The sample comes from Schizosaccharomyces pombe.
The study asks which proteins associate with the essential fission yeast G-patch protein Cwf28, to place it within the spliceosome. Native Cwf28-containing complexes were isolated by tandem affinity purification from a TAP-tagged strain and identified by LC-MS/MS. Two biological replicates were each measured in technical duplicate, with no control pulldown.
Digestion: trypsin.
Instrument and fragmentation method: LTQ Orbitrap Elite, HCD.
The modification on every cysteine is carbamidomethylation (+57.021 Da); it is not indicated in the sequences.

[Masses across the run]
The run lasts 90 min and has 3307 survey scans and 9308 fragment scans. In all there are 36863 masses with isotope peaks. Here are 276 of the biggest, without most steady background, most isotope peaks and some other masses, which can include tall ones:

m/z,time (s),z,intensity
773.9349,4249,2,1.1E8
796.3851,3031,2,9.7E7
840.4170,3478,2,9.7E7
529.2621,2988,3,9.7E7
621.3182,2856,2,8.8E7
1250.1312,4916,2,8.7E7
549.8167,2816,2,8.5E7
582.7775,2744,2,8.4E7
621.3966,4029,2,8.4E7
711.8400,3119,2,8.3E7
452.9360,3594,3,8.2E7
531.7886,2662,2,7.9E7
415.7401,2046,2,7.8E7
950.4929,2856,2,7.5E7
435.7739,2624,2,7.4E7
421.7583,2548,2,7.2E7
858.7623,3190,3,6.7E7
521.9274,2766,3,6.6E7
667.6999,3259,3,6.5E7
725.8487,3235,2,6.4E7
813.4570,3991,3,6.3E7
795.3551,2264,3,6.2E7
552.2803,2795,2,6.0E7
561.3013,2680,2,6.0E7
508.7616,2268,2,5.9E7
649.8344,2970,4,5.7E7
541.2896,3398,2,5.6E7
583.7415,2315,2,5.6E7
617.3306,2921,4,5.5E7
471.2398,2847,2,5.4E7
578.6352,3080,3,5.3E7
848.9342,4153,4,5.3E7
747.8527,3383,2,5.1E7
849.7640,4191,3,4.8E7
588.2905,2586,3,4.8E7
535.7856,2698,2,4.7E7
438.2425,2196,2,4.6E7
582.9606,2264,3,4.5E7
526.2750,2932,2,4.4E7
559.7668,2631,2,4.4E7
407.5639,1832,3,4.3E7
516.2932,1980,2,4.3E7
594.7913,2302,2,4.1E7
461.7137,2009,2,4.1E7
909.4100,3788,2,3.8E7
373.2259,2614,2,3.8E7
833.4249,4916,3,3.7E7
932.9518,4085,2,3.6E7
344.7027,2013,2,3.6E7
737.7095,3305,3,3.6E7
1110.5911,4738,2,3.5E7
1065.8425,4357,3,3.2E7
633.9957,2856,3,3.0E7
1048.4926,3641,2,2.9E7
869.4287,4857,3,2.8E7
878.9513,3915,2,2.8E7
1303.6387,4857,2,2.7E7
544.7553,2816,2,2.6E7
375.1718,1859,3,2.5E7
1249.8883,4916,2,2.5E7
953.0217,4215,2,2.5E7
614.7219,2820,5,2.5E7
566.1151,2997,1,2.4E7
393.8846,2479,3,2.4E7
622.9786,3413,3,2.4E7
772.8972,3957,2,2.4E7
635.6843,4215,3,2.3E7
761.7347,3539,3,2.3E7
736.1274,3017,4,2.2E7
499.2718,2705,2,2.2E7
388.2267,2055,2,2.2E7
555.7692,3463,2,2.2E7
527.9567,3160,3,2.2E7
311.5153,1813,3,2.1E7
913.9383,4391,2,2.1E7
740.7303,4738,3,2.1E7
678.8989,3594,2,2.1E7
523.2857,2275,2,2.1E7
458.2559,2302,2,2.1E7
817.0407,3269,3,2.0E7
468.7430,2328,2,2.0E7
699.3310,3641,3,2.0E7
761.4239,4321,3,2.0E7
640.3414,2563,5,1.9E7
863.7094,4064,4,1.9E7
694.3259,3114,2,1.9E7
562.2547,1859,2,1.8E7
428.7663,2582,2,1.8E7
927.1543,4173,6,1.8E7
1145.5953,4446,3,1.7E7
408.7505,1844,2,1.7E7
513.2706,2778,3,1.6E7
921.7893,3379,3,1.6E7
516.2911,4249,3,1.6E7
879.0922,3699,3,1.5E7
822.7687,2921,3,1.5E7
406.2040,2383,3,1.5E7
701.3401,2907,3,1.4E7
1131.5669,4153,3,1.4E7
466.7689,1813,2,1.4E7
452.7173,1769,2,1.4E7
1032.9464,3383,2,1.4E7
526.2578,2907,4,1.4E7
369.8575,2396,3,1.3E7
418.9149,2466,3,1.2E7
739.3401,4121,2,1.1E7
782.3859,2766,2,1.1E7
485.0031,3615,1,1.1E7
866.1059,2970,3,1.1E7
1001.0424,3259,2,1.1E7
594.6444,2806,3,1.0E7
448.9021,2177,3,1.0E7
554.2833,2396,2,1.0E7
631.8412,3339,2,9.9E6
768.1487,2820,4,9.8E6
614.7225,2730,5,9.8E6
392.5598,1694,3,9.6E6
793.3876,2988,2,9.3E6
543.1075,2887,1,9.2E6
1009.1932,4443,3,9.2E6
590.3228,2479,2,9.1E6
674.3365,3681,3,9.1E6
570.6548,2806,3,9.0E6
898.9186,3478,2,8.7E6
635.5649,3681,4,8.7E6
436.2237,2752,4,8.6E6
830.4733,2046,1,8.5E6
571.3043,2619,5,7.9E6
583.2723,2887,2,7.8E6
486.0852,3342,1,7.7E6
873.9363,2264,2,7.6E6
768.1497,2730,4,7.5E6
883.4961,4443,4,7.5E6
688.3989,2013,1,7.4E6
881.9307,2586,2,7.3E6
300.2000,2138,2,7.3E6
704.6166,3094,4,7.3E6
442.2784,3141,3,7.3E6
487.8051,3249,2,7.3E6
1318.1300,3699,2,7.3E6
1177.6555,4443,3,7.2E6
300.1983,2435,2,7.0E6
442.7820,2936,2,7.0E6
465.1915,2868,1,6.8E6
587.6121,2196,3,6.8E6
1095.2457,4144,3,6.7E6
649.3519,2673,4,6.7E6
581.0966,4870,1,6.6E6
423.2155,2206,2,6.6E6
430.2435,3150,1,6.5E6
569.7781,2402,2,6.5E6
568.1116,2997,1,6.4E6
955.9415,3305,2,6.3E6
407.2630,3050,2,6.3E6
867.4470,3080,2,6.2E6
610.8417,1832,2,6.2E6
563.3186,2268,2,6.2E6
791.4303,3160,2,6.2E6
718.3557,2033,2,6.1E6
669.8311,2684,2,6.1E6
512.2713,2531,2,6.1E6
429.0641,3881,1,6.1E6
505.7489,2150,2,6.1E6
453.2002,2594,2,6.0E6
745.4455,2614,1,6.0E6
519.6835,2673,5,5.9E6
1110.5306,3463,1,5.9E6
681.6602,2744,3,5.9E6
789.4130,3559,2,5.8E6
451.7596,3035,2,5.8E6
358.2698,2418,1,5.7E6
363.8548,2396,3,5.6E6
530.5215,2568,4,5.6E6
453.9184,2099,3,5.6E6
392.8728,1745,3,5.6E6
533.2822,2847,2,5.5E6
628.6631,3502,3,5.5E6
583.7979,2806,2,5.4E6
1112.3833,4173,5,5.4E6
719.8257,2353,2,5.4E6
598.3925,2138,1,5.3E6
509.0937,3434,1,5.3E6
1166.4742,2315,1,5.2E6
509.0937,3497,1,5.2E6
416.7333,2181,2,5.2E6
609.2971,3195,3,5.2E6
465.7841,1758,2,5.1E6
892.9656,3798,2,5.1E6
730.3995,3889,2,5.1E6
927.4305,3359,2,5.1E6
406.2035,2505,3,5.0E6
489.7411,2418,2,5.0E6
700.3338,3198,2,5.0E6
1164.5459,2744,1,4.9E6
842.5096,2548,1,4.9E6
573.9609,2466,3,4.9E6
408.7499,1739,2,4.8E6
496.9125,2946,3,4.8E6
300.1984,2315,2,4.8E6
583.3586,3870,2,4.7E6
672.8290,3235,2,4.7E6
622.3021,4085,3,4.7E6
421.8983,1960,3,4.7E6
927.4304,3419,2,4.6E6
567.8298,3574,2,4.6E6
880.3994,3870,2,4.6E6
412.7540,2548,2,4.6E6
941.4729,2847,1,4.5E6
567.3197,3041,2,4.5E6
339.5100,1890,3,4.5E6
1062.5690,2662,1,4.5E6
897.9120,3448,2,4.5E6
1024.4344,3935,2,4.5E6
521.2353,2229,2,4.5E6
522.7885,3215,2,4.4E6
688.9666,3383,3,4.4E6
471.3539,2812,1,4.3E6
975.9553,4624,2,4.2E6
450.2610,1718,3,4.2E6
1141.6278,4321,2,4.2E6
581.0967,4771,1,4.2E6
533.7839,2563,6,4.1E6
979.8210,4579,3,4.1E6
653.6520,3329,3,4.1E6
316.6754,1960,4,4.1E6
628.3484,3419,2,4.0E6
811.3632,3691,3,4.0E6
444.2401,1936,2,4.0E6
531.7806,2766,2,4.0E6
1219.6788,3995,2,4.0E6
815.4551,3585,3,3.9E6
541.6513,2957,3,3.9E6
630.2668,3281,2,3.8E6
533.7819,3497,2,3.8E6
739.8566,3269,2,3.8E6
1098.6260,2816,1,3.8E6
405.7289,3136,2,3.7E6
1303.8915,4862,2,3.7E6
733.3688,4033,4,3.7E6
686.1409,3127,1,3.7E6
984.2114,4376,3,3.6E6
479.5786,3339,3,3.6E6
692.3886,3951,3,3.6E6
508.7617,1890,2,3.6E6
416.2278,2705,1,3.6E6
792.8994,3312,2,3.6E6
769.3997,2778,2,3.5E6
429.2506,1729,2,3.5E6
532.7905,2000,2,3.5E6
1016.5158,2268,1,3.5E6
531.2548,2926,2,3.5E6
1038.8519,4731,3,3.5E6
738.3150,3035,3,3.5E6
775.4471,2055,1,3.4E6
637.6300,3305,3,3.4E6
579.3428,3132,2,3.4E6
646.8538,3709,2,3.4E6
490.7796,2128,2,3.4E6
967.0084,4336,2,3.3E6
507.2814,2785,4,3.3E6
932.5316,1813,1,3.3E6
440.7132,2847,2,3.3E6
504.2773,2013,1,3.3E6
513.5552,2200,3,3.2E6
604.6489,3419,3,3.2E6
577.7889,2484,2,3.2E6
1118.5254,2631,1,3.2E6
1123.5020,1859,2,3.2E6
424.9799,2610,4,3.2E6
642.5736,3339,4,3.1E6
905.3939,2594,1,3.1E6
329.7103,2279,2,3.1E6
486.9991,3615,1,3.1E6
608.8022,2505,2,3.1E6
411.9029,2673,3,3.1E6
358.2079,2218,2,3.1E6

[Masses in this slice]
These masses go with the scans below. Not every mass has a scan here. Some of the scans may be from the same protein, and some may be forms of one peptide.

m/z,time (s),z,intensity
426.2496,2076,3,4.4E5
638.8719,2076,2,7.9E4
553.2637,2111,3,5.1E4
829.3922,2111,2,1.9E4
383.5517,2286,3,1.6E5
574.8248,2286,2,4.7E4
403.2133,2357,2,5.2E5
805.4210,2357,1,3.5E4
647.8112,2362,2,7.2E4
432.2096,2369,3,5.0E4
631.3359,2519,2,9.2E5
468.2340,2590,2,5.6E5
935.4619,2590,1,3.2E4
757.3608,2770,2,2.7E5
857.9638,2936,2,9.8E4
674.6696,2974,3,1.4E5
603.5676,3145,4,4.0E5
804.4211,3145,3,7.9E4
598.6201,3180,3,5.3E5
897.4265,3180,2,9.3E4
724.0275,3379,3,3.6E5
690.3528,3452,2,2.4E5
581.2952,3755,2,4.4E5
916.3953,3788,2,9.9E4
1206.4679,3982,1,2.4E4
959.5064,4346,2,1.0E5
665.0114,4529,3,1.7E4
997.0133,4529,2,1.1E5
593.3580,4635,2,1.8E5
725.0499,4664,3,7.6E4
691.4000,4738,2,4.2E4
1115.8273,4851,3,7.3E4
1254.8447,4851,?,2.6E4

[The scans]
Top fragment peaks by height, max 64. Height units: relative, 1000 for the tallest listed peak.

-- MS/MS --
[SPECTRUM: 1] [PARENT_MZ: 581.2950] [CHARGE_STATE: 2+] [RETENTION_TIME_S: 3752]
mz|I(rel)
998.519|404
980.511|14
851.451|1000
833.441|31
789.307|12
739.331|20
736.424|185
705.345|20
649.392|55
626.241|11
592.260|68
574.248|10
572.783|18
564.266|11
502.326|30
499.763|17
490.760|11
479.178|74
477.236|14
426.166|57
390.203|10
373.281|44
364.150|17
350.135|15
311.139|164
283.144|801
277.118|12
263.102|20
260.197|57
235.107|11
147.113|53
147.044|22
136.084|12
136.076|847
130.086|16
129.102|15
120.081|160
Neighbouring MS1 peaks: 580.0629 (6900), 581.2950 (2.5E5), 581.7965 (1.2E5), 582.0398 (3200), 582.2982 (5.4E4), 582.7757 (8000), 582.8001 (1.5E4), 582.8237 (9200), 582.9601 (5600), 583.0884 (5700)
Marked peaks: y1 +K = 147.113, y2 +L = 260.197, y3 +I = 373.281, y4 +E = 502.326, y5 +F = 649.392, y6 +S = 736.424, y7 +D = 851.451, y8 +F = 998.519, y8^2+ = 499.763, b2 +YF = 311.139, b3 +D = 426.166, b6 +SFE = 789.307, y1-H2O = 129.102, y1-NH3 = 130.086, y7-H2O = 833.441, y8-H2O = 980.511, y8-H2O^2+ = 490.760, a2 = 283.144, p-NH3^2+ = 572.783, internal-SF = 235.107, internal-FD = 263.102, internal-FE = 277.118, internal-FDS = 350.135, internal-SFE = 364.150, internal-FEI = 390.203, internal-SFEI = 477.236, internal-DSFE = 479.178, Imm-F = 120.081, Imm-Y = 136.076
Putative peptide: YFDSFEILK, 99%
Protein: Pre-mRNA-splicing factor brr2 (brr2, Q9UT24)

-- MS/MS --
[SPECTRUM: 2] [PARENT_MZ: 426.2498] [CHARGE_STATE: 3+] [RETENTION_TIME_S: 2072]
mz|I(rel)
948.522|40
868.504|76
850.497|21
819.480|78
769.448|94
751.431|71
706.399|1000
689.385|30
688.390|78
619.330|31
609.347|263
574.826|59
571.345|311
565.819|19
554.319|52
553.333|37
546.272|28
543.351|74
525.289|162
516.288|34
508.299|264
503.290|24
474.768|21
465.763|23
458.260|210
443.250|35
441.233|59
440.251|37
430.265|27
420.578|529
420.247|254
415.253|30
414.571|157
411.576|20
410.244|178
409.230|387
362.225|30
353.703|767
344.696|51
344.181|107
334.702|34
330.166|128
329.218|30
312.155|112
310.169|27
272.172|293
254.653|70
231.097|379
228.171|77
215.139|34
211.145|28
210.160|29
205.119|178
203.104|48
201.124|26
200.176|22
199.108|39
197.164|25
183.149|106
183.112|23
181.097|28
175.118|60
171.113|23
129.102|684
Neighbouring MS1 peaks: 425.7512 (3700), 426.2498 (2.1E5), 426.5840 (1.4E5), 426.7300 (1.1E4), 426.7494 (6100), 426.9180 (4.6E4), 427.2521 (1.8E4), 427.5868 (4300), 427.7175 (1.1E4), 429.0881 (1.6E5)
Marked peaks: y1 +R = 175.118, y2 +P = 272.172, y3 +H = 409.230, y3^2+ = 205.119, y4 +V = 508.299, y4^2+ = 254.653, y5 +T = 609.347, y6 +P = 706.399, y6^2+ = 353.703, y7 +I = 819.480, y7^2+ = 410.244, y8 +E = 948.522, y8^2+ = 474.768, y9^2+ +T = 525.289, y10^2+ +V = 574.826, b2 +KV = 228.171, b3 +T = 329.218, b4 +E = 458.260, b5 +I = 571.345, b6^2+ +P = 334.702, b7 +T = 769.448, b9^2+ +VH = 503.290, y6-H2O = 688.390, y6-H2O^2+ = 344.696, y8-H2O^2+ = 465.763, y9-H2O^2+ = 516.288, y10-H2O^2+ = 565.819, b2-H2O = 210.160, b2-NH3 = 211.145, b4-H2O = 440.251, b4-NH3 = 441.233, b5-H2O = 553.333, b5-NH3 = 554.319, b7-H2O = 751.431, b8-H2O = 850.497, a2 = 200.176, a4 = 430.265, a5 = 543.351, p-H2O^3+ = 420.247, p-NH3^3+ = 420.578, internal-PT-CO = 171.113, internal-PT-H2O = 181.097, internal-VT-H2O = 183.112, internal-PT = 199.108, internal-VT = 201.124, internal-TE-CO = 203.104, internal-TE = 231.097, internal-VTE-H2O = 312.155, internal-VTE = 330.166, internal-TEI = 344.181, internal-VTEI = 443.250
Putative peptide: KVTEIPTVHPR, 99%
Protein: Pre-mRNA-splicing factor brr2 (brr2, Q9UT24)

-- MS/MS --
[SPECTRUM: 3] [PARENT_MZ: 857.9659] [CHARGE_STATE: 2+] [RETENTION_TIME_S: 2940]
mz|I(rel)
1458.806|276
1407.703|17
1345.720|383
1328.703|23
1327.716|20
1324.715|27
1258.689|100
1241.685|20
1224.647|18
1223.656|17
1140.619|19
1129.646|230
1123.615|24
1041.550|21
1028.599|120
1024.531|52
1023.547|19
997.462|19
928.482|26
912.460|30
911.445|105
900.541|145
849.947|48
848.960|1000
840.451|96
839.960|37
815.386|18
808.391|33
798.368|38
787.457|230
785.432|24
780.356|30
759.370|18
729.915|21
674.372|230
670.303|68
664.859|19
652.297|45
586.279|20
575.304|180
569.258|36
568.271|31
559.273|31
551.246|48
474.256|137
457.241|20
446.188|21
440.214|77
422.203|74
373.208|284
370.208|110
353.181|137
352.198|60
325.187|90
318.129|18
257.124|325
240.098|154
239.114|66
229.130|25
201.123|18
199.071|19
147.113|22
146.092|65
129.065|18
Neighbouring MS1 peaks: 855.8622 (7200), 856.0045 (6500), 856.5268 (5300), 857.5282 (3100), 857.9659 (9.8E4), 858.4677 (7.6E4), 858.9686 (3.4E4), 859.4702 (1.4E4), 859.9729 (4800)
Marked peaks: y1 +K = 147.113, y3 +PE = 373.208, y4 +T = 474.256, y5 +T = 575.304, y6 +V = 674.372, y7 +I = 787.457, y8 +I = 900.541, y9 +Q = 1028.599, y10 +T = 1129.646, y11 +E = 1258.689, y12 +S = 1345.720, y13 +I = 1458.806, b2 +QQ = 257.124, b3 +I = 370.208, b4 +S = 457.241, b5 +E = 586.279, b7 +TQ = 815.386, b8 +I = 928.482, b9 +I = 1041.550, b10 +V = 1140.619, b11 +T = 1241.685, y12-H2O = 1327.716, y12-NH3 = 1328.703, b2-H2O = 239.114, b2-NH3 = 240.098, b3-H2O = 352.198, b3-NH3 = 353.181, b4-NH3 = 440.214, b5-H2O = 568.271, b5-NH3 = 569.258, b6-NH3 = 670.303, b7-NH3 = 798.368, b8-NH3 = 911.445, b9-H2O = 1023.547, b9-NH3 = 1024.531, b11-H2O = 1223.656, b11-NH3 = 1224.647, b12-H2O = 1324.715, a2 = 229.130, p-H2O^2+ = 848.960, internal-IS = 201.123, internal-SET = 318.129, internal-SETQ = 446.188
Putative peptide: QQISETQIIVTTPEK, 99%
Protein: Pre-mRNA-splicing factor brr2 (brr2, Q9UT24)

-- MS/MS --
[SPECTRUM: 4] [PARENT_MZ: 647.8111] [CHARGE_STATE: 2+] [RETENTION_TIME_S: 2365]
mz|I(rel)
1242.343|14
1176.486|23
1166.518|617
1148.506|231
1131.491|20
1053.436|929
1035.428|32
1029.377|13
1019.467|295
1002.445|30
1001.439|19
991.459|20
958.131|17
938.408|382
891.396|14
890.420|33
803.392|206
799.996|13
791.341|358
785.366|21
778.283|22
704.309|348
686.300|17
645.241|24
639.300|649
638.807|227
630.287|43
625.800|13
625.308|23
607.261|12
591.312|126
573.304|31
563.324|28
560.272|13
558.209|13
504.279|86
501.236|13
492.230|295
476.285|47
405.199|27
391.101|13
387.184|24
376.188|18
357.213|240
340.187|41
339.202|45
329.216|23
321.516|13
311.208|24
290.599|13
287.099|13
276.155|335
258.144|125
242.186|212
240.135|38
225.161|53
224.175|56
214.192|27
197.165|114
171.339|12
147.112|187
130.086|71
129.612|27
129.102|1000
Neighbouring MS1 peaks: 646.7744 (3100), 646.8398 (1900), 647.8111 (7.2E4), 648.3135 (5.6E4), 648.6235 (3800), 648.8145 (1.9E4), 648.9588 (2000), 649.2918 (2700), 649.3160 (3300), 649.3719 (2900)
Marked peaks: y1 +K = 147.112, y2 +E = 276.155, y3 +E = 405.199, y4 +S = 492.230, y5 +D = 607.261, y6 +P = 704.309, y7 +S = 791.341, y8 +F = 938.408, y9 +D = 1053.436, y10 +L = 1166.518, b2 +KL = 242.186, b3 +D = 357.213, b4 +F = 504.279, b5 +S = 591.312, b7 +PD = 803.392, b8 +S = 890.420, b9 +E = 1019.467, b10 +E = 1148.506, y1-H2O = 129.102, y1-NH3 = 130.086, y2-H2O = 258.144, y3-H2O = 387.184, y6-H2O = 686.300, y9-H2O = 1035.428, b2-H2O = 224.175, b2-NH3 = 225.161, b3-H2O = 339.202, b3-NH3 = 340.187, b5-H2O = 573.304, b9-NH3 = 1002.445, b9-H2O^2+ = 501.236, b10-NH3 = 1131.491, a2 = 214.192, a3 = 329.216, a4 = 476.285, p-H2O^2+ = 638.807, p-NH3^2+ = 639.300, internal-LDF = 376.188
Putative peptide: KLDFSPDSEEK, 99%
Protein: Beta-catenin-like protein 1 homolog (ctnnbl1, Q9UUK1)

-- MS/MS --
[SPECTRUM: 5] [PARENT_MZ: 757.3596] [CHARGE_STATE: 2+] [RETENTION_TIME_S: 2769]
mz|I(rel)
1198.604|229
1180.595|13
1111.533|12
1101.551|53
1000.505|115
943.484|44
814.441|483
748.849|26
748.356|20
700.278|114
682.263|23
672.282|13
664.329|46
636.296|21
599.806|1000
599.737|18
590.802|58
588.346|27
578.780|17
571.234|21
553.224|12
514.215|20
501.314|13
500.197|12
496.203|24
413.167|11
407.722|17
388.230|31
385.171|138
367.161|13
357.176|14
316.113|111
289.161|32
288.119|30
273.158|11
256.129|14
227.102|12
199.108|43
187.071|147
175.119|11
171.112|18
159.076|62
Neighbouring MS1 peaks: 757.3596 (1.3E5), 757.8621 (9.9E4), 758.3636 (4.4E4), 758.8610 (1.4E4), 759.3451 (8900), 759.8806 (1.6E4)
Marked peaks: y1 +R = 175.119, y2 +N = 289.161, y3 +V = 388.230, y4 +L = 501.314, y5 +S = 588.346, y7 +PE = 814.441, y7^2+ = 407.722, y8 +E = 943.484, y9 +G = 1000.505, y10 +T = 1101.551, y11 +P = 1198.604, y11^2+ = 599.806, y12^2+ +E = 664.329, b2 +DA = 187.071, b3 +E = 316.113, b4 +P = 413.167, b5 +T = 514.215, b6 +G = 571.234, b7 +E = 700.278, y11-H2O = 1180.595, y11-H2O^2+ = 590.802, b5-H2O = 496.203, b6-H2O = 553.224, b7-H2O = 682.263, a2 = 159.076, a3 = 288.119, a4 = 385.171, a7 = 672.282, p-H2O^2+ = 748.356, p-NH3^2+ = 748.849, internal-PT-CO = 171.112, internal-PT = 199.108, internal-EP = 227.102, internal-PTG = 256.129
Putative peptide: DAEPTGEPESLVNR, 99%
Protein: Pre-mRNA-splicing factor brr2 (brr2, Q9UT24)

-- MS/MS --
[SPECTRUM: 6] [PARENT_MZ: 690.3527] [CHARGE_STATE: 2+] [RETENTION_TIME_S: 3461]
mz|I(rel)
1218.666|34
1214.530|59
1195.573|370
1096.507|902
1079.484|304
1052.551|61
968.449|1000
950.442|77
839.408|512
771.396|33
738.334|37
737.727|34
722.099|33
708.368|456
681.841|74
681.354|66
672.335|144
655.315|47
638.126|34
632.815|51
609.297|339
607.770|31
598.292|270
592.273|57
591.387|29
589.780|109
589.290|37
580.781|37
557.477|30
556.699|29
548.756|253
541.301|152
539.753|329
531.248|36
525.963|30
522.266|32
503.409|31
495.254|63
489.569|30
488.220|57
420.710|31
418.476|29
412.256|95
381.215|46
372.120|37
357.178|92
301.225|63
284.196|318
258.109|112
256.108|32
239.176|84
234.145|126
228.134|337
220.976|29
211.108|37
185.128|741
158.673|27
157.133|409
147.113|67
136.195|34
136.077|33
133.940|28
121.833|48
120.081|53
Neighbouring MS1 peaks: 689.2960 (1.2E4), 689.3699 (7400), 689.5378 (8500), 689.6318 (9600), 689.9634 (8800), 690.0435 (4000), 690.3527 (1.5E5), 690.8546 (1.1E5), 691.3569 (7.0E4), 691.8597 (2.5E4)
Marked peaks: y1 +K = 147.113, y2 +S = 234.145, y3 +F = 381.215, y4 +N = 495.254, y5 +N = 609.297, y6 +V = 708.368, y7 +M = 839.408, y8 +E = 968.449, y9 +Q = 1096.507, y9^2+ = 548.756, y10 +V = 1195.573, y10^2+ = 598.292, b2 +AL = 185.128, b3 +V = 284.196, b4 +Q = 412.256, b5 +E = 541.301, b6 +M = 672.335, b7 +V = 771.396, y5-NH3 = 592.273, y8-H2O = 950.442, y9-NH3 = 1079.484, y9-H2O^2+ = 539.753, y10-H2O^2+ = 589.290, y10-NH3^2+ = 589.780, b6-NH3 = 655.315, a2 = 157.133, p-H2O^2+ = 681.354, p-NH3^2+ = 681.841, internal-VQ = 228.134, internal-QE = 258.109, internal-VQE = 357.178, internal-VQEM = 488.220, Imm-F = 120.081
Putative peptide: ALVQEMVNNFSK, 99%
Protein: Pre-mRNA-splicing factor brr2 (brr2, Q9UT24)

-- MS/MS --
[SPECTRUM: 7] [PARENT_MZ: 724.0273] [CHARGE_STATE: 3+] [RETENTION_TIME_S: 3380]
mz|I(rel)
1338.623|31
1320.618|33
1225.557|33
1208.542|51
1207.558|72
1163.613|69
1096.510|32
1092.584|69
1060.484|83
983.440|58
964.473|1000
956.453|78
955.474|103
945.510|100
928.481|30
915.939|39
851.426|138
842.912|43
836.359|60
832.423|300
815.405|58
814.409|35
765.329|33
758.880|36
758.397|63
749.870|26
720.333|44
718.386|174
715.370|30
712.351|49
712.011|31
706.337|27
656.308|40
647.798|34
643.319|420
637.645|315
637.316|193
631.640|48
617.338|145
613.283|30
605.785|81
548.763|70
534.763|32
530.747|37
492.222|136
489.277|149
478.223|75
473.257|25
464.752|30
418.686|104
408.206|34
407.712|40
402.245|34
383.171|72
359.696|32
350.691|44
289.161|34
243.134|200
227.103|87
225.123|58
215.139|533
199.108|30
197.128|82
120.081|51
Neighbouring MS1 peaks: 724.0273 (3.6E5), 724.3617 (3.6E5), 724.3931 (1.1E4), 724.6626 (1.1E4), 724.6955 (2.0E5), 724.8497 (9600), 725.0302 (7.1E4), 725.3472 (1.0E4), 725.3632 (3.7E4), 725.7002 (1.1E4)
Marked peaks: y2 +NR = 289.161, y3 +L = 402.245, y4 +S = 489.277, y5 +Q = 617.338, y6 +T = 718.386, y6^2+ = 359.696, y7 +N = 832.423, y8 +L = 945.510, y8^2+ = 473.257, y9 +F = 1092.584, y10 +A = 1163.613, y14^2+ = 851.426, y15^2+ +E = 915.939, y16^2+ +P = 964.473, y16^3+ = 643.319, b2 +EL = 243.134, b10 = 1225.557, b10^2+ = 613.283, y6-H2O^2+ = 350.691, y7-H2O = 814.409, y7-NH3 = 815.405, y7-H2O^2+ = 407.712, y7-NH3^2+ = 408.206, y8-NH3 = 928.481, y8-NH3^2+ = 464.752, y13-NH3^2+ = 749.870, y14-NH3^2+ = 842.912, y16-H2O^2+ = 955.474, b2-H2O = 225.123, b9-H2O = 1060.484, b9-H2O^2+ = 530.747, b10-H2O = 1207.558, b10-NH3 = 1208.542, b11-H2O = 1320.618, a2 = 215.139, internal-PE-CO = 199.108, internal-PE = 227.103, internal-PEWSHQ = 765.329, Imm-F = 120.081
Putative peptide: ELPEWSHQAFLNTQSLNR, 99%
Protein: Pre-mRNA-splicing factor brr2 (brr2, Q9UT24)

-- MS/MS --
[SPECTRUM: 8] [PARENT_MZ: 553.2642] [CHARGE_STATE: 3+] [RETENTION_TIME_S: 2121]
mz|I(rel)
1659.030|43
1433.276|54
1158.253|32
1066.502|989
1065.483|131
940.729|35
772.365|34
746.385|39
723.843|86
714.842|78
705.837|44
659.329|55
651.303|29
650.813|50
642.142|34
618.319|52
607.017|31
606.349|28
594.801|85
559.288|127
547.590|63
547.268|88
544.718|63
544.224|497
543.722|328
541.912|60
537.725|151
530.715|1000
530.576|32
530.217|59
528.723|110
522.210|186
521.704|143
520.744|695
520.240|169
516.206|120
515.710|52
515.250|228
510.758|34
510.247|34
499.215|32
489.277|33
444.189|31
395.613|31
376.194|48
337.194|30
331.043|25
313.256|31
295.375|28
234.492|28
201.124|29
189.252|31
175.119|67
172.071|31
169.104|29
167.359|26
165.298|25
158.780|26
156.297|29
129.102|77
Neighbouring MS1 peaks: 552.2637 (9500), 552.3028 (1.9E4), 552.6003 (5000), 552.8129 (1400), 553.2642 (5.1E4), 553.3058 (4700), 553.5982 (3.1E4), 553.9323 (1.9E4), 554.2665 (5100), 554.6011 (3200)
Marked peaks: y1 +R = 175.119, y6^2+ = 337.194, y10^2+ = 559.288, y11^2+ +A = 594.801, y12^2+ +E = 659.329, y13^2+ +E = 723.843, y14^2+ +P = 772.365, y14^3+ = 515.250, y12-NH3^2+ = 650.813, y13-H2O^2+ = 714.842, p-H2O^3+ = 547.268, p-NH3^3+ = 547.590
Putative peptide: NPEEADSLEPASSRR, 90%
Protein: Beta-catenin-like protein 1 homolog (ctnnbl1, Q9UUK1)

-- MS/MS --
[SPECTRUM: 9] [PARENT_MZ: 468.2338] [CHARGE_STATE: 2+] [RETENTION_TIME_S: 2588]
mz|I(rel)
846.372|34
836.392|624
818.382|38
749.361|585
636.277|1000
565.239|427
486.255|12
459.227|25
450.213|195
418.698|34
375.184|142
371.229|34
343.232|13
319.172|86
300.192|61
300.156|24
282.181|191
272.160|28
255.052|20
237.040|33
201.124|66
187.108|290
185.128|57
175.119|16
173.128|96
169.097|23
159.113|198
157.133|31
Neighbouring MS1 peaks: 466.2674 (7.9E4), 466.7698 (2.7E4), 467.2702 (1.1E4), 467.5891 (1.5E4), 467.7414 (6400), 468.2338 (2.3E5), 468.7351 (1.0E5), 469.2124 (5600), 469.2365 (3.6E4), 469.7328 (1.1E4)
Marked peaks: y1 +R = 175.119, y3 +GS = 319.172, y4 +M = 450.213, y5 +D = 565.239, y6 +A = 636.277, y7 +I = 749.361, y7^2+ = 375.184, y8 +S = 836.392, y8^2+ = 418.698, b2 +VS = 187.108, b3 +I = 300.192, b4 +A = 371.229, b5 +D = 486.255, y8-H2O = 818.382, b2-H2O = 169.097, b3-H2O = 282.181, a2 = 159.113, a4 = 343.232, p-H2O^2+ = 459.227, internal-IA-CO = 157.133, internal-SI-CO = 173.128, internal-IA = 185.128, internal-SI = 201.124, internal-SIA = 272.160, internal-IAD = 300.156
Putative peptide: VSIADMGSR, 99%
Protein: Pre-mRNA-splicing factor brr2 (brr2, Q9UT24)

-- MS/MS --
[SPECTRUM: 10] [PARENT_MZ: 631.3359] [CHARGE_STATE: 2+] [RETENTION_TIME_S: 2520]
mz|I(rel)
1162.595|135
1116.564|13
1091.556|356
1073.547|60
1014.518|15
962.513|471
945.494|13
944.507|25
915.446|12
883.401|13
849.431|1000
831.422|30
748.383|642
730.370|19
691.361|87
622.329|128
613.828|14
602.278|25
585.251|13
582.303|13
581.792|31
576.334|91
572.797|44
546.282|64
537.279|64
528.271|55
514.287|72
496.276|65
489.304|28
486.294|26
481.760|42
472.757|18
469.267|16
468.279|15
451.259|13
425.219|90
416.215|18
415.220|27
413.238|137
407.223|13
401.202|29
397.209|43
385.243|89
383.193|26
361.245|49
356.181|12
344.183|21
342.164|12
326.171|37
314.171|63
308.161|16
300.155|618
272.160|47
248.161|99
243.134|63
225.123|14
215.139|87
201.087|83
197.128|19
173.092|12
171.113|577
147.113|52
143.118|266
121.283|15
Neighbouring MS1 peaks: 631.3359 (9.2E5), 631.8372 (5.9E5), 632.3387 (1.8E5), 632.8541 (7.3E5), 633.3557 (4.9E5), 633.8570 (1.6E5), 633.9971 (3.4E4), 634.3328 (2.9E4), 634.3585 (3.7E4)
Marked peaks: y1 +K = 147.113, y2 +T = 248.161, y3 +L = 361.245, y4 +Q = 489.304, y5 +S = 576.334, y6 +D = 691.361, y7 +G = 748.383, y8 +T = 849.431, y8^2+ = 425.219, y9 +L = 962.513, y9^2+ = 481.760, y10 +E = 1091.556, y10^2+ = 546.282, y11 +A = 1162.595, b2 +VA = 171.113, b3 +E = 300.155, b4 +L = 413.238, b5 +T = 514.287, b10 = 1014.518, y7-H2O = 730.370, y8-H2O = 831.422, y8-H2O^2+ = 416.215, y9-H2O = 944.507, y9-NH3 = 945.494, y9-H2O^2+ = 472.757, y10-H2O = 1073.547, y10-H2O^2+ = 537.279, y11-H2O^2+ = 572.797, b5-H2O = 496.276, a2 = 143.118, a3 = 272.160, a4 = 385.243, a5 = 486.294, p-H2O^2+ = 622.329, internal-AE-CO = 173.092, internal-LT-H2O = 197.128, internal-AE = 201.087, internal-LT = 215.139, internal-EL-H2O = 225.123, internal-EL = 243.134, internal-AEL = 314.171, internal-ELT-H2O = 326.171, internal-ELT = 344.183, internal-ELTG = 401.202, internal-AELT = 415.220
Putative peptide: VAELTGDSQLTK, 99%
Protein: Pre-mRNA-splicing factor brr2 (brr2, Q9UT24)

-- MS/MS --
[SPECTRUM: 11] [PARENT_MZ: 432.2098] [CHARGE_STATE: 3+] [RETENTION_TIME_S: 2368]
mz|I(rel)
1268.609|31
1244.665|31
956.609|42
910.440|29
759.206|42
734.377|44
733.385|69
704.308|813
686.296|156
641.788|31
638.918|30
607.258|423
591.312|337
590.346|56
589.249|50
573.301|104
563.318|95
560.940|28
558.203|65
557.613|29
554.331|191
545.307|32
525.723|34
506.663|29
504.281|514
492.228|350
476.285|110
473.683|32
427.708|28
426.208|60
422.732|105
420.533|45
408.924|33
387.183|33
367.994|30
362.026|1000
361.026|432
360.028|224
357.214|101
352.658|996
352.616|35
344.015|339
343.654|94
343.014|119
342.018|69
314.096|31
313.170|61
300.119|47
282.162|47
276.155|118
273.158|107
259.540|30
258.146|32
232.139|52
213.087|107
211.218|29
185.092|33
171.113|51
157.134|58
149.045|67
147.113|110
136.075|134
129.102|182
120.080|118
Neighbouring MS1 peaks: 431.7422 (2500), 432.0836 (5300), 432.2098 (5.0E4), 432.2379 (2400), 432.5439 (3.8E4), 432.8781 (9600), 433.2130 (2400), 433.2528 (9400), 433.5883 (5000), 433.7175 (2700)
Same neutral mass as scan 4, at another charge and at about the same time. Shared peaks include that scan's b3, b4, b5, y1, y2, y4, y5 and y6.
Marked peaks: y1 +K = 147.113, y2 +E = 276.155, y4 +SE = 492.228, y5 +D = 607.258, y6 +P = 704.308, y6^2+ = 352.658, b3 +KLD = 357.214, b4 +F = 504.281, b5 +S = 591.312, y1-H2O = 129.102, y2-H2O = 258.146, y3-H2O = 387.183, y5-H2O = 589.249, y6-H2O = 686.296, y6-H2O^2+ = 343.654, b5-H2O = 573.301, a4 = 476.285, a5 = 563.318, p-H2O^3+ = 426.208, internal-SP = 185.092, internal-PD = 213.087, internal-SPD = 300.119, internal-PDSEE = 558.203, Imm-F = 120.080
Putative peptide: KLDFSPDSEEK, 99%
Protein: Beta-catenin-like protein 1 homolog (ctnnbl1, Q9UUK1)

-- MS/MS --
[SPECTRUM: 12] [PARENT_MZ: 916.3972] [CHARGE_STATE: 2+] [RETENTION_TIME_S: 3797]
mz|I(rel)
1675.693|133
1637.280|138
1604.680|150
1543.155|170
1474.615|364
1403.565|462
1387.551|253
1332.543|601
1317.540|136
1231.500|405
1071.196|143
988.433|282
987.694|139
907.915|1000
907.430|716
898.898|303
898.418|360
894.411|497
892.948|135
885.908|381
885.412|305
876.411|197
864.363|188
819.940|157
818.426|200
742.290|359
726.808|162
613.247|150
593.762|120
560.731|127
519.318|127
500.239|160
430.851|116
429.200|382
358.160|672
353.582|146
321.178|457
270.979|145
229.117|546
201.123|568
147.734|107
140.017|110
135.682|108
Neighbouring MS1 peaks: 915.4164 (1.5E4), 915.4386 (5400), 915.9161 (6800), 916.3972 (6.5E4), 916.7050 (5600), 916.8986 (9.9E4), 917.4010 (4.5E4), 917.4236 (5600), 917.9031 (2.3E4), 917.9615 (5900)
Marked peaks: no ion series assigned
Putative peptide: unassigned

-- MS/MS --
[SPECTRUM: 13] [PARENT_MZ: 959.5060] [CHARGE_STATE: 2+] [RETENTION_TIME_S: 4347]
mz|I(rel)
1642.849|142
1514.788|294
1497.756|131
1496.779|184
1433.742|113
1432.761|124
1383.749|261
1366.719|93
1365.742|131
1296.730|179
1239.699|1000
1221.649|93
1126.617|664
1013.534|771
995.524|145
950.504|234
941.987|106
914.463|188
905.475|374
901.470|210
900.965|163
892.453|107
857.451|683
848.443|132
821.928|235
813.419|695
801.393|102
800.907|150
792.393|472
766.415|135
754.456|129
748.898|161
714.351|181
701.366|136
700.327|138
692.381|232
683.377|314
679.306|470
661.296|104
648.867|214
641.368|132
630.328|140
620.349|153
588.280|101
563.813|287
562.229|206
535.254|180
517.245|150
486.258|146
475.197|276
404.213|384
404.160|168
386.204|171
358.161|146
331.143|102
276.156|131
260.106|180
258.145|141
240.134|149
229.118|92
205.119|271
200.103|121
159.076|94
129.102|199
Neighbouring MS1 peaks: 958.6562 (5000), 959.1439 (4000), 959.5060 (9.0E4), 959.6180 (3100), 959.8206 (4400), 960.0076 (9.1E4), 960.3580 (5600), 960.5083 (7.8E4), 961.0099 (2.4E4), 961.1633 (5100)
Marked peaks: y2 +SV = 205.119, y3 +A = 276.156, y4 +Q = 404.213, y5 +M = 535.254, y7 +GS = 679.306, y8 +L = 792.393, y9 +L = 905.475, y14 = 1432.761, b2 +ID = 229.118, b3 +E = 358.161, b4 +K = 486.258, b6 +PM = 714.351, b7 +V = 813.419, b8 +T = 914.463, b9 +V = 1013.534, b10 +L = 1126.617, b10^2+ = 563.813, b11 +L = 1239.699, b11^2+ = 620.349, b12 +G = 1296.730, b12^2+ = 648.867, b13 +S = 1383.749, b13^2+ = 692.381, b14 +M = 1514.788, b15 +Q = 1642.849, b15^2+ = 821.928, b16^2+ +A = 857.451, b17^2+ +S = 900.965, y3-H2O = 258.145, y4-H2O = 386.204, y5-H2O = 517.245, y7-H2O = 661.296, b9-H2O = 995.524, b13-H2O = 1365.742, b13-NH3 = 1366.719, b13-H2O^2+ = 683.377, b14-H2O = 1496.779, b14-NH3 = 1497.756, b14-H2O^2+ = 748.898, b16-H2O^2+ = 848.443, b17-NH3^2+ = 892.453, p-H2O^2+ = 950.504, internal-AS = 159.076, internal-QA = 200.103, internal-MQ = 260.106, internal-MQA = 331.143, internal-GSMQ = 404.160, internal-PMVTVL = 641.368, b17^2+ iso1 = 901.470
Putative peptide: IDEKPMVTVLLGSMQASV, 99%
Protein: Beta-catenin-like protein 1 homolog (ctnnbl1, Q9UUK1)

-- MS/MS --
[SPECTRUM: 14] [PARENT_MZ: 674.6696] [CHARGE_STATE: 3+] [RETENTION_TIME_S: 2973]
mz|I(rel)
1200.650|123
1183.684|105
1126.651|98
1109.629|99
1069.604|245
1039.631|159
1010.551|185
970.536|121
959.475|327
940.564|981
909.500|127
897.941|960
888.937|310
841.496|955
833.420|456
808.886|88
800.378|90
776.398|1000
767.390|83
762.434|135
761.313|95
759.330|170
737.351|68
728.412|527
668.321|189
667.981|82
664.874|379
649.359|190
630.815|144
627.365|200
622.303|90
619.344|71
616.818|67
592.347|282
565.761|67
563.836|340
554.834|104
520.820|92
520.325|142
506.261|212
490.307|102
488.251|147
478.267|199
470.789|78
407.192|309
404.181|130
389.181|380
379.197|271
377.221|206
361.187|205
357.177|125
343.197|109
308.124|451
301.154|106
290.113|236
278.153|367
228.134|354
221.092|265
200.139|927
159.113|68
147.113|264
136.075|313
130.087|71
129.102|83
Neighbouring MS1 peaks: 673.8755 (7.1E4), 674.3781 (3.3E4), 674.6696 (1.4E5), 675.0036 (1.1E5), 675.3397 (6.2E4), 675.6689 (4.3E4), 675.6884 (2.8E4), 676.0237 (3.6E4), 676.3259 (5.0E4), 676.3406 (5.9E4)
Marked peaks: y1 +K = 147.113, y7 = 762.434, y8 +F = 909.500, y9 +T = 1010.551, y10 +V = 1109.629, y14^2+ = 776.398, y15^2+ +N = 833.420, y16^2+ +E = 897.941, b2 +NI = 228.134, b3 +E = 357.177, y1-H2O = 129.102, y1-NH3 = 130.087, y14-H2O^2+ = 767.390, y16-H2O^2+ = 888.937, a2 = 200.139
Putative peptide: NIENPDTEVTFISADTKK, 99%
Protein: Pre-mRNA-splicing factor brr2 (brr2, Q9UT24)

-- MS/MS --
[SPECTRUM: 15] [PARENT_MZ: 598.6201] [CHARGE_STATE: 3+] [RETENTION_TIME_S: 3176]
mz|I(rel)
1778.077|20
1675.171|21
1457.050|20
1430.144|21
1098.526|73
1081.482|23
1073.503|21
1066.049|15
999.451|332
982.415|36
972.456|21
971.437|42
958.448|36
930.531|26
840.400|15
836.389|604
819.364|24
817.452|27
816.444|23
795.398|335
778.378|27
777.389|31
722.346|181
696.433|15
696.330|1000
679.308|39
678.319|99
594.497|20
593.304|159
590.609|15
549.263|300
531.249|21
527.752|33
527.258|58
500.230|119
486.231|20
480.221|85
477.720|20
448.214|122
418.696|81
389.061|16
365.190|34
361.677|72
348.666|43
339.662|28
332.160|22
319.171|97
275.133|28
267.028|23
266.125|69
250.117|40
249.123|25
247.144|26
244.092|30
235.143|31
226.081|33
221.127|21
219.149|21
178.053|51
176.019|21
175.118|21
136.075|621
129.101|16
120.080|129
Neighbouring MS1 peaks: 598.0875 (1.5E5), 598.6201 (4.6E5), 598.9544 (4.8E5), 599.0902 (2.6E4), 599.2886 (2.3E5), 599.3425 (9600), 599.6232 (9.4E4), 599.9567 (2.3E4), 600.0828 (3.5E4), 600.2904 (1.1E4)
Marked peaks: y1 +R = 175.118, y3 +GS = 319.171, y4 +E = 448.214, y5 +T = 549.263, y5^2+ = 275.133, y6 +F = 696.330, y6^2+ = 348.666, y7 +V = 795.398, y8 +Y = 958.448, b2 +HQ = 266.125, b3 +V = 365.190, b4 +D = 480.221, b5 +L = 593.304, b6 +E = 722.346, b6^2+ = 361.677, b7 +N = 836.389, b7^2+ = 418.696, b8 +Y = 999.451, b8^2+ = 500.230, b9 +V = 1098.526, y5-H2O = 531.249, y6-H2O = 678.319, y6-NH3 = 679.308, y6-H2O^2+ = 339.662, y7-H2O = 777.389, y7-NH3 = 778.378, y9-H2O^2+ = 527.752, b7-NH3 = 819.364, b8-NH3 = 982.415, b9-NH3 = 1081.482, internal-VF-CO = 219.149, internal-FT-CO = 221.127, internal-EN-H2O = 226.081, internal-EN = 244.092, internal-VF = 247.144, internal-FT = 249.123, Imm-F = 120.080, Imm-Y = 136.075
Putative peptide: HQVDLENYVFTEGSR, 99%
Protein: Pre-mRNA-splicing factor brr2 (brr2, Q9UT24)

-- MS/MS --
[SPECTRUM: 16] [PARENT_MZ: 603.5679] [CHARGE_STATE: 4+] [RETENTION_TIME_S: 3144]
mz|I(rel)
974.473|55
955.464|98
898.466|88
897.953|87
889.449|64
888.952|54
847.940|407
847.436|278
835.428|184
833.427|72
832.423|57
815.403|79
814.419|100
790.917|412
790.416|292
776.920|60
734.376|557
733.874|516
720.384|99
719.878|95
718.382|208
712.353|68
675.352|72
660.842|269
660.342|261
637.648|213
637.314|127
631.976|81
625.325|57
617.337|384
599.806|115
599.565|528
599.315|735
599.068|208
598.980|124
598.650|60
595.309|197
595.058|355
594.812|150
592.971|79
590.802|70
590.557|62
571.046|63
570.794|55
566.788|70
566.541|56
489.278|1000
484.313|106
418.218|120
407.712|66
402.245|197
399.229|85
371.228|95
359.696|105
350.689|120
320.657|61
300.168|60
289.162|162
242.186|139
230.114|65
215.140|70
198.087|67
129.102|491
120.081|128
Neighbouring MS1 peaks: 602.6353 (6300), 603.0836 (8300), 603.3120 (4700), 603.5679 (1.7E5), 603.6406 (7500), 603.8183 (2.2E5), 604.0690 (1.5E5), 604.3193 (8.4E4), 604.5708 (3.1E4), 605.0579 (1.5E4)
Compared with scan 7, this peptide measures about 241.18 Da heavier. Recurring here: that scan's y2, y3, y4, y5, y6, y6^2+ and y7. Shifted by that mass, divided by the ion's charge: scan 7's b2 to 484.313 (b4 here), b10^2+ to 733.874 (b12^2+ here).
Marked peaks: y2 +NR = 289.162, y3 +L = 402.245, y4 +S = 489.278, y5 +Q = 617.337, y6 +T = 718.382, y6^2+ = 359.696, y7 +N = 832.423, b2 +IK = 242.186, b3 +E = 371.228, b4 +L = 484.313, b11^2+ = 660.342, b12^2+ +F = 733.874, b13^2+ +L = 790.416, b14^2+ +N = 847.436, b15^2+ +T = 897.953, b15^3+ = 598.980, y5-H2O^2+ = 300.168, y6-H2O^2+ = 350.689, y7-H2O = 814.419, y7-NH3 = 815.403, y7-H2O^2+ = 407.712, y16-H2O^2+ = 955.464, b15-H2O^2+ = 888.952, b15-NH3^2+ = 889.449, p-H2O^4+ = 599.068, p-NH3^4+ = 599.315, internal-TQ = 230.114, Imm-F = 120.081, p-NH3^4+ iso1 = 599.565, b11^2+ iso1 = 660.842, b12^2+ iso1 = 734.376, b13^2+ iso1 = 790.917, b14^2+ iso1 = 847.940
Putative peptide: IKELPEWSHQAFLNTQSLNR, 99%
Protein: Pre-mRNA-splicing factor brr2 (brr2, Q9UT24)

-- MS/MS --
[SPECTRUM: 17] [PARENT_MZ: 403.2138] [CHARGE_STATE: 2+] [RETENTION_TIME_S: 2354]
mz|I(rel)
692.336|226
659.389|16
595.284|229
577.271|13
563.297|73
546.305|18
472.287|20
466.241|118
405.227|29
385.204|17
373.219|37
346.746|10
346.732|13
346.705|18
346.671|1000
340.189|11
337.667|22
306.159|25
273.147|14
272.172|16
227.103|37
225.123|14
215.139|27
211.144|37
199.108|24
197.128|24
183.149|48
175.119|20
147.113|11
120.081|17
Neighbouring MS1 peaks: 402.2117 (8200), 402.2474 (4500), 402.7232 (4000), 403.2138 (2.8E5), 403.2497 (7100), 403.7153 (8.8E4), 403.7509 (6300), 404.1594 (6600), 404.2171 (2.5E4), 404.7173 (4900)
Marked peaks: y1 +R = 175.119, y4 +GSF = 466.241, y5 +E = 595.284, y6 +P = 692.336, y6^2+ = 346.671, b2 +LP = 211.144, b3 +E = 340.189, y5-H2O = 577.271, y6-H2O^2+ = 337.667, a2 = 183.149, internal-PE-CO = 199.108, internal-PE = 227.103, Imm-F = 120.081
Putative peptide: LPEGSFR, 95%
Protein: Pre-mRNA-splicing factor brr2 (brr2, Q9UT24)

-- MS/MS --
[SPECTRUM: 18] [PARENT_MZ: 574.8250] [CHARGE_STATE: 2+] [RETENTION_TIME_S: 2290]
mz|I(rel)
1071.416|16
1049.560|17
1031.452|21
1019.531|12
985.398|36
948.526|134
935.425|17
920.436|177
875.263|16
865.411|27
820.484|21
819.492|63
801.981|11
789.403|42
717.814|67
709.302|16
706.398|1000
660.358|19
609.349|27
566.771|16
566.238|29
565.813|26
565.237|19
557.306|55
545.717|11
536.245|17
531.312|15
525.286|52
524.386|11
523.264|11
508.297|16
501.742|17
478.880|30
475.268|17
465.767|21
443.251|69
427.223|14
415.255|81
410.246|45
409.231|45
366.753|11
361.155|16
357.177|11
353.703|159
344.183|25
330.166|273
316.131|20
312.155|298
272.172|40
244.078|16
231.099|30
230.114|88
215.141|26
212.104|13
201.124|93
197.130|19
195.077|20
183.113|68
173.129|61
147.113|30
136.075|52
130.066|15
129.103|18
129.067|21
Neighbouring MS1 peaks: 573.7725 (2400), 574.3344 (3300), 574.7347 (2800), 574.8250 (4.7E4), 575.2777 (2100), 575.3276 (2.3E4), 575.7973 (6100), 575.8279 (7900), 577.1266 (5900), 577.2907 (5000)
Relative to scan 2, the neutral mass is about 128.09 Da lighter. Shared peaks include that scan's y4, y5, y6, y6^2+, y7, y7^2+, y8 and y9^2+. Moved by the same mass: scan 2's b3 to 201.124 (b2 here), b4 to 330.166 (b3 here), b5 to 443.251 (b4 here).
Marked peaks: y2 +PR = 272.172, y3 +H = 409.231, y4 +V = 508.297, y5 +T = 609.349, y6 +P = 706.398, y6^2+ = 353.703, y7 +I = 819.492, y7^2+ = 410.246, y8 +E = 948.526, y9 +T = 1049.560, y9^2+ = 525.286, b2 +VT = 201.124, b3 +E = 330.166, b4 +I = 443.251, y8-H2O^2+ = 465.767, b2-H2O = 183.113, b3-H2O = 312.155, a2 = 173.129, a4 = 415.255, p-H2O^2+ = 565.813, internal-TE = 231.099, internal-TEI = 344.183
Putative peptide: VTEIPTVHPR, 99%
Protein: Pre-mRNA-splicing factor brr2 (brr2, Q9UT24)

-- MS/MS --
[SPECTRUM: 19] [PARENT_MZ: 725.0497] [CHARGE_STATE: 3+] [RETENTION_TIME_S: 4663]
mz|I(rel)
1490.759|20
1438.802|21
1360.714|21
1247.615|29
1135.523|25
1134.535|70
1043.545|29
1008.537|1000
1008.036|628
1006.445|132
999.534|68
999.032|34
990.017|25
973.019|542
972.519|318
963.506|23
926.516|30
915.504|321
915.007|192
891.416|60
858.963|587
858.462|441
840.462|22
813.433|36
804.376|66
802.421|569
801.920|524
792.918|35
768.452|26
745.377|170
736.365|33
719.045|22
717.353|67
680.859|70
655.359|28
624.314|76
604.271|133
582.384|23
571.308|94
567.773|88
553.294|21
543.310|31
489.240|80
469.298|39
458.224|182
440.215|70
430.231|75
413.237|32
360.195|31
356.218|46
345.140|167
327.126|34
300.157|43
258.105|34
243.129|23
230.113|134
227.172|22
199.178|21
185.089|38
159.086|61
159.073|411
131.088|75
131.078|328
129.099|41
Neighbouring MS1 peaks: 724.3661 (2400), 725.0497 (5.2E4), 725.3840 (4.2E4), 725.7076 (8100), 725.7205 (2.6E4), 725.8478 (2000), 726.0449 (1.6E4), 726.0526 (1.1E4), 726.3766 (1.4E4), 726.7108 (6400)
Marked peaks: y3 +QGR = 360.195, y4 +E = 489.240, y5 +D = 604.271, y6 +L = 717.353, y7 +S = 804.376, y8 +S = 891.416, y9 +D = 1006.445, y10 +K = 1134.535, y10^2+ = 567.773, y11 +L = 1247.615, y11^2+ = 624.314, y12 +L = 1360.714, y12^2+ = 680.859, y13^2+ +E = 745.377, y14^2+ +I = 801.920, y15^2+ +I = 858.462, y16^2+ +L = 915.007, y17^2+ +D = 972.519, y18^2+ +A = 1008.036, y19^2+ +A = 1043.545, b3 +SAA = 230.113, b4 +D = 345.140, b5 +L = 458.224, b6 +I = 571.308, b8 +IE = 813.433, b9 +L = 926.516, y13-H2O^2+ = 736.365, y14-H2O^2+ = 792.918, y17-H2O^2+ = 963.506, y18-H2O^2+ = 999.032, y18-NH3^2+ = 999.534, b4-H2O = 327.126, b5-H2O = 440.215, b6-H2O = 553.294, a5 = 430.231, a6 = 543.310, p-H2O^3+ = 719.045, internal-ADL = 300.157, internal-IIE = 356.218, internal-ADLI = 413.237, y14^2+ iso1 = 802.421, y15^2+ iso1 = 858.963, y16^2+ iso1 = 915.504, y17^2+ iso1 = 973.019, y18^2+ iso1 = 1008.537
Putative peptide: SAADLIIELLKDSSLDEQGR, 99%
Protein: Pre-mRNA-splicing factor brr2 (brr2, Q9UT24)

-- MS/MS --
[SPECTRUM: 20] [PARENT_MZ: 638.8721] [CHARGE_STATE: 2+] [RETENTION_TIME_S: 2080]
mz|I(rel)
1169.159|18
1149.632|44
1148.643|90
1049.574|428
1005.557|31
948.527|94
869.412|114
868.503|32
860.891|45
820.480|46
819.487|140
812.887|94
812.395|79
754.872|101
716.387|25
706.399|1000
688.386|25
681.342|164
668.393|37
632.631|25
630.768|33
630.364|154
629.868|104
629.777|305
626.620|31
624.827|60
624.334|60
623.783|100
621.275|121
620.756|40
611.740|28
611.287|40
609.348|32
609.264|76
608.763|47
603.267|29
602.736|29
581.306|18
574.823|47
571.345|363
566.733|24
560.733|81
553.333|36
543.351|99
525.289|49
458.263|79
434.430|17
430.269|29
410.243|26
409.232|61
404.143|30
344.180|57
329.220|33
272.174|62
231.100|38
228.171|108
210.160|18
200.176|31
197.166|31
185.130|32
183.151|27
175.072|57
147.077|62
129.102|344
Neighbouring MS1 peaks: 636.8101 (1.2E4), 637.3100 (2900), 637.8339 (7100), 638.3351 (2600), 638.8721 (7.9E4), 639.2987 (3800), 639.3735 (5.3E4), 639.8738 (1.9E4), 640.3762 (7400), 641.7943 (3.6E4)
Same neutral mass as scan 2, in a different charge state and at about the same time. Recurring here: that scan's y3, y5, y6, y7, y7^2+, y8, y9^2+ and y10^2+.
Marked peaks: y2 +PR = 272.174, y3 +H = 409.232, y5 +TV = 609.348, y6 +P = 706.399, y7 +I = 819.487, y7^2+ = 410.243, y8 +E = 948.527, y9 +T = 1049.574, y9^2+ = 525.289, y10 +V = 1148.643, y10^2+ = 574.823, b2 +KV = 228.171, b3 +T = 329.220, b4 +E = 458.263, b5 +I = 571.345, b6 +P = 668.393, b8 +TV = 868.503, b9 +H = 1005.557, y6-H2O = 688.386, b2-H2O = 210.160, b5-H2O = 553.333, a2 = 200.176, a4 = 430.269, a5 = 543.351, p-H2O^2+ = 629.868, p-NH3^2+ = 630.364, internal-TE = 231.100, internal-TEI = 344.180
Putative peptide: KVTEIPTVHPR, 99%
Protein: Pre-mRNA-splicing factor brr2 (brr2, Q9UT24)

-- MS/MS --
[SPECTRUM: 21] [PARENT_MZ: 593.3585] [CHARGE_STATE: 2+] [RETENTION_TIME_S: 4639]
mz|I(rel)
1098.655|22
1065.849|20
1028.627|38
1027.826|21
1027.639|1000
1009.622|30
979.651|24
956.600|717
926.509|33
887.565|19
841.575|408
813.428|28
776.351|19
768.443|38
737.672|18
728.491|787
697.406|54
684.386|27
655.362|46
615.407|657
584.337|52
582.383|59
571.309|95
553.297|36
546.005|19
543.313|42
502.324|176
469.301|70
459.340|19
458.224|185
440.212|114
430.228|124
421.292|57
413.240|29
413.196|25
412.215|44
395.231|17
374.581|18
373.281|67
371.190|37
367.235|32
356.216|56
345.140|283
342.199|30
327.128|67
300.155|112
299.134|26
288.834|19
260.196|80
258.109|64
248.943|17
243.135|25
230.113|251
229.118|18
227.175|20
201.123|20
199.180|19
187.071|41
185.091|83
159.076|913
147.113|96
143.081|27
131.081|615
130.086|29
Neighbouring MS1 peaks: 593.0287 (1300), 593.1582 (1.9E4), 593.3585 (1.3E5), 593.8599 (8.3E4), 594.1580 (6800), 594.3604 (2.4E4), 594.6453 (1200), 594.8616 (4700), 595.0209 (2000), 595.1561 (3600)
Against scan 19, this peptide measures about 987.42 Da lighter. Shared peaks include that scan's b3, b4, b5, b6, b8 and b9. Moved by the same mass, divided by the ion's charge: that scan's y10 to 147.113 (y1 here), y11 to 260.196 (y2 here), y12 to 373.281 (y3 here), y16^2+ to 421.292 (y7^2+ here).
Marked peaks: y1 +K = 147.113, y2 +L = 260.196, y3 +L = 373.281, y4 +E = 502.324, y5 +I = 615.407, y6 +I = 728.491, y7 +L = 841.575, y7^2+ = 421.292, y8 +D = 956.600, y9 +A = 1027.639, b2 +SA = 159.076, b3 +A = 230.113, b4 +D = 345.140, b5 +L = 458.224, b6 +I = 571.309, b7 +I = 684.386, b8 +E = 813.428, b9 +L = 926.509, y1-NH3 = 130.086, y9-H2O = 1009.622, b4-H2O = 327.128, b5-H2O = 440.212, b6-H2O = 553.297, a2 = 131.081, a5 = 430.228, a6 = 543.313, internal-AA = 143.081, internal-AD = 187.071, internal-LI-CO = 199.180, internal-DL-CO = 201.123, internal-LI = 227.175, internal-DL = 229.118, internal-IE = 243.135, internal-AAD = 258.109, internal-ADL = 300.155, internal-IIE = 356.216, internal-AADL = 371.190, internal-ADLI = 413.240, internal-LIIE = 469.301
Putative peptide: SAADLIIELLK, 99%
Protein: Pre-mRNA-splicing factor brr2 (brr2, Q9UT24)

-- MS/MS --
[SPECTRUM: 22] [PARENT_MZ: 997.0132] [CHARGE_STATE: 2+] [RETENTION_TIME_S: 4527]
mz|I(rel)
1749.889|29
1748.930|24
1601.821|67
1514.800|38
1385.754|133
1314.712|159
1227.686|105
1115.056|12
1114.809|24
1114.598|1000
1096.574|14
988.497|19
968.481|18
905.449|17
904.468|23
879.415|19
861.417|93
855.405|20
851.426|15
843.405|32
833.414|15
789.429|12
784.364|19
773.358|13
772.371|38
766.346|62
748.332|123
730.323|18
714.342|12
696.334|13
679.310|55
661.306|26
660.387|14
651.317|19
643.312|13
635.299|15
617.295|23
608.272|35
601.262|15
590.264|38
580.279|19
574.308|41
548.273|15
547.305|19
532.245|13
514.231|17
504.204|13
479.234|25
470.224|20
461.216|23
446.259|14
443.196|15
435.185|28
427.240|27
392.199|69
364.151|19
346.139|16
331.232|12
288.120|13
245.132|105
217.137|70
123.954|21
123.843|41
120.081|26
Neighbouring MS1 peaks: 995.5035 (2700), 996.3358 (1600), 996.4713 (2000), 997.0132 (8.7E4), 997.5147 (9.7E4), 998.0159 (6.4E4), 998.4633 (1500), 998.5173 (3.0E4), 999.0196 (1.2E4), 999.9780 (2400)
Marked peaks: y3 +ALK = 331.232, y4 +D = 446.259, y5 +T = 547.305, y6 +L = 660.387, y7 +E = 789.429, y8 +D = 904.468, y10 +PI = 1114.598, y11 +I = 1227.686, y12 +S = 1314.712, y13 +A = 1385.754, y14 +E = 1514.800, y15 +S = 1601.821, y16 +F = 1748.930, b2 +ML = 245.132, b3 +F = 392.199, b4 +S = 479.234, b5 +E = 608.272, b6 +A = 679.310, b7 +S = 766.346, b8 +I = 879.415, y10-H2O = 1096.574, b4-H2O = 461.216, b5-H2O = 590.264, b6-H2O = 661.306, b7-H2O = 748.332, b8-H2O = 861.417, a2 = 217.137, a5 = 580.279, a6 = 651.317, a8 = 851.426, p-NH3^2+ = 988.497, internal-SEA = 288.120, internal-FSE-H2O = 346.139, internal-FSE = 364.151, internal-FSEA = 435.185, Imm-F = 120.081
Putative peptide: MLFSEASIPIDELTDALK, 99%
Protein: Beta-catenin-like protein 1 homolog (ctnnbl1, Q9UUK1)

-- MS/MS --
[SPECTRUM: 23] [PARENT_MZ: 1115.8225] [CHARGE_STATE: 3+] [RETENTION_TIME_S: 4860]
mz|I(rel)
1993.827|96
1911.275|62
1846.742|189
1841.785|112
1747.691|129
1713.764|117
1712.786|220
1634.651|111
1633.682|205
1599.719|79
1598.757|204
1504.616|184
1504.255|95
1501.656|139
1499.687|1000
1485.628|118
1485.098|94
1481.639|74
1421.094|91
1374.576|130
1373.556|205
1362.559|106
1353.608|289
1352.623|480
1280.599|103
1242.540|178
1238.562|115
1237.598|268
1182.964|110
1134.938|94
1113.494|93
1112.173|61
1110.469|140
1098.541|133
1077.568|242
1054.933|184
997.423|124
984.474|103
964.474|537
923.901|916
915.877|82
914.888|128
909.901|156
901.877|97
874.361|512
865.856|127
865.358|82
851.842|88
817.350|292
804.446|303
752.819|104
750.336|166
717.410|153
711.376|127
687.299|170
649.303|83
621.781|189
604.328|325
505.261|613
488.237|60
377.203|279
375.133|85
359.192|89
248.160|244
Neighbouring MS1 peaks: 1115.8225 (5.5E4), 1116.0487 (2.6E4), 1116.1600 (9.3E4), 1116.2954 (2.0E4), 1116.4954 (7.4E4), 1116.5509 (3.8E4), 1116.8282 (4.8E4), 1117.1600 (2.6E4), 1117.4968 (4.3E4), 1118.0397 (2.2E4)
Marked peaks: y2 +TK = 248.160, y3 +E = 377.203, y4 +Q = 505.261, y5 +V = 604.328, y6 +L = 717.410, y7 +S = 804.446, y8 +C = 964.474, y9 +L = 1077.568, y10 +C = 1237.598, y11 +D = 1352.623, y12 +F = 1499.687, y12^2+ = 750.336, y13 +V = 1598.757, y14 +N = 1712.786, b6 = 711.376, b9 +GSE = 984.474, b11 +EE = 1242.540, b11^2+ = 621.781, b12^2+ +M = 687.299, b13 +M = 1504.616, b13^2+ = 752.819, b14 +E = 1633.682, b14^2+ = 817.350, b15^2+ +N = 874.361, b16^2+ +V = 923.901, b17 +F = 1993.827, b17^2+ = 997.423, b18^2+ +D = 1054.933, b24^2+ = 1421.094, y3-H2O = 359.192, y4-NH3 = 488.237, y23-NH3^2+ = 1373.556, b15-H2O^2+ = 865.358, b15-NH3^2+ = 865.856, b16-H2O^2+ = 914.888, b23-H2O^2+ = 1362.559, internal-MEN = 375.133
Putative peptide: LRDPTQGSEEEMMENVFDCLCSLVQETK, 90%
Protein: Beta-catenin-like protein 1 homolog (ctnnbl1, Q9UUK1)

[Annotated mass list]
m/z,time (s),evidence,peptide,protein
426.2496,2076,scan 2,KVTEIPTVHPR,brr2
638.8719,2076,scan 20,KVTEIPTVHPR,brr2
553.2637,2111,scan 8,NPEEADSLEPASSRR,ctnnbl1
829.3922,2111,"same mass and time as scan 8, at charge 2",NPEEADSLEPASSRR,ctnnbl1
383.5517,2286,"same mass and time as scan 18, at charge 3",VTEIPTVHPR,brr2
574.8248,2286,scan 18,VTEIPTVHPR,brr2
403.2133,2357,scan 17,LPEGSFR,brr2
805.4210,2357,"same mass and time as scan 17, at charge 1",LPEGSFR,brr2
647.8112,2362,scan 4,KLDFSPDSEEK,ctnnbl1
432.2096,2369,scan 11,KLDFSPDSEEK,ctnnbl1
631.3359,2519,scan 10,VAELTGDSQLTK,brr2
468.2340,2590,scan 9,VSIADMGSR,brr2
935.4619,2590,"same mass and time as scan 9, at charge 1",VSIADMGSR,brr2
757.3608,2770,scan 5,DAEPTGEPESLVNR,brr2
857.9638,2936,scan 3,QQISETQIIVTTPEK,brr2
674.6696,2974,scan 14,NIENPDTEVTFISADTKK,brr2
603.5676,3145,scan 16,IKELPEWSHQAFLNTQSLNR,brr2
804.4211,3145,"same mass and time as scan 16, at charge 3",IKELPEWSHQAFLNTQSLNR,brr2
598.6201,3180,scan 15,HQVDLENYVFTEGSR,brr2
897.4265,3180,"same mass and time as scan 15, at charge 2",HQVDLENYVFTEGSR,brr2
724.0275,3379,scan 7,ELPEWSHQAFLNTQSLNR,brr2
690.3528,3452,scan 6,ALVQEMVNNFSK,brr2
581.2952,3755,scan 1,YFDSFEILK,brr2
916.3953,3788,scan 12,not assigned,-
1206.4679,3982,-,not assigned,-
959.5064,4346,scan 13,IDEKPMVTVLLGSMQASV,ctnnbl1
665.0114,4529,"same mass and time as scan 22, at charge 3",MLFSEASIPIDELTDALK,ctnnbl1
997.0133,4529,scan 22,MLFSEASIPIDELTDALK,ctnnbl1
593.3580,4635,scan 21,SAADLIIELLK,brr2
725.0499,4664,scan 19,SAADLIIELLKDSSLDEQGR,brr2
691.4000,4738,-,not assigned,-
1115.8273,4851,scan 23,LRDPTQGSEEEMMENVFDCLCSLVQETK,ctnnbl1
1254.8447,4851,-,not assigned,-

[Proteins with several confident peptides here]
- Scans 1, 2, 3, 5, 6, 7, 9, 10, 14, 15, 16, 17, 18, 19, 20 and 21: 15 peptides of Pre-mRNA-splicing factor brr2 (brr2, Q9UT24). These scans cover residues 51-73, 122-130, 163-182, 272-299, 446-460, 469-475, 503-522, 585-596 and 605-631 of its 2176 residues.
- Scans 4, 8, 11, 13, 22 and 23: 5 peptides of Beta-catenin-like protein 1 homolog (ctnnbl1, Q9UUK1). These scans cover residues 18-32, 301-328, 456-466, 505-522 and 547-564 of its 564 residues.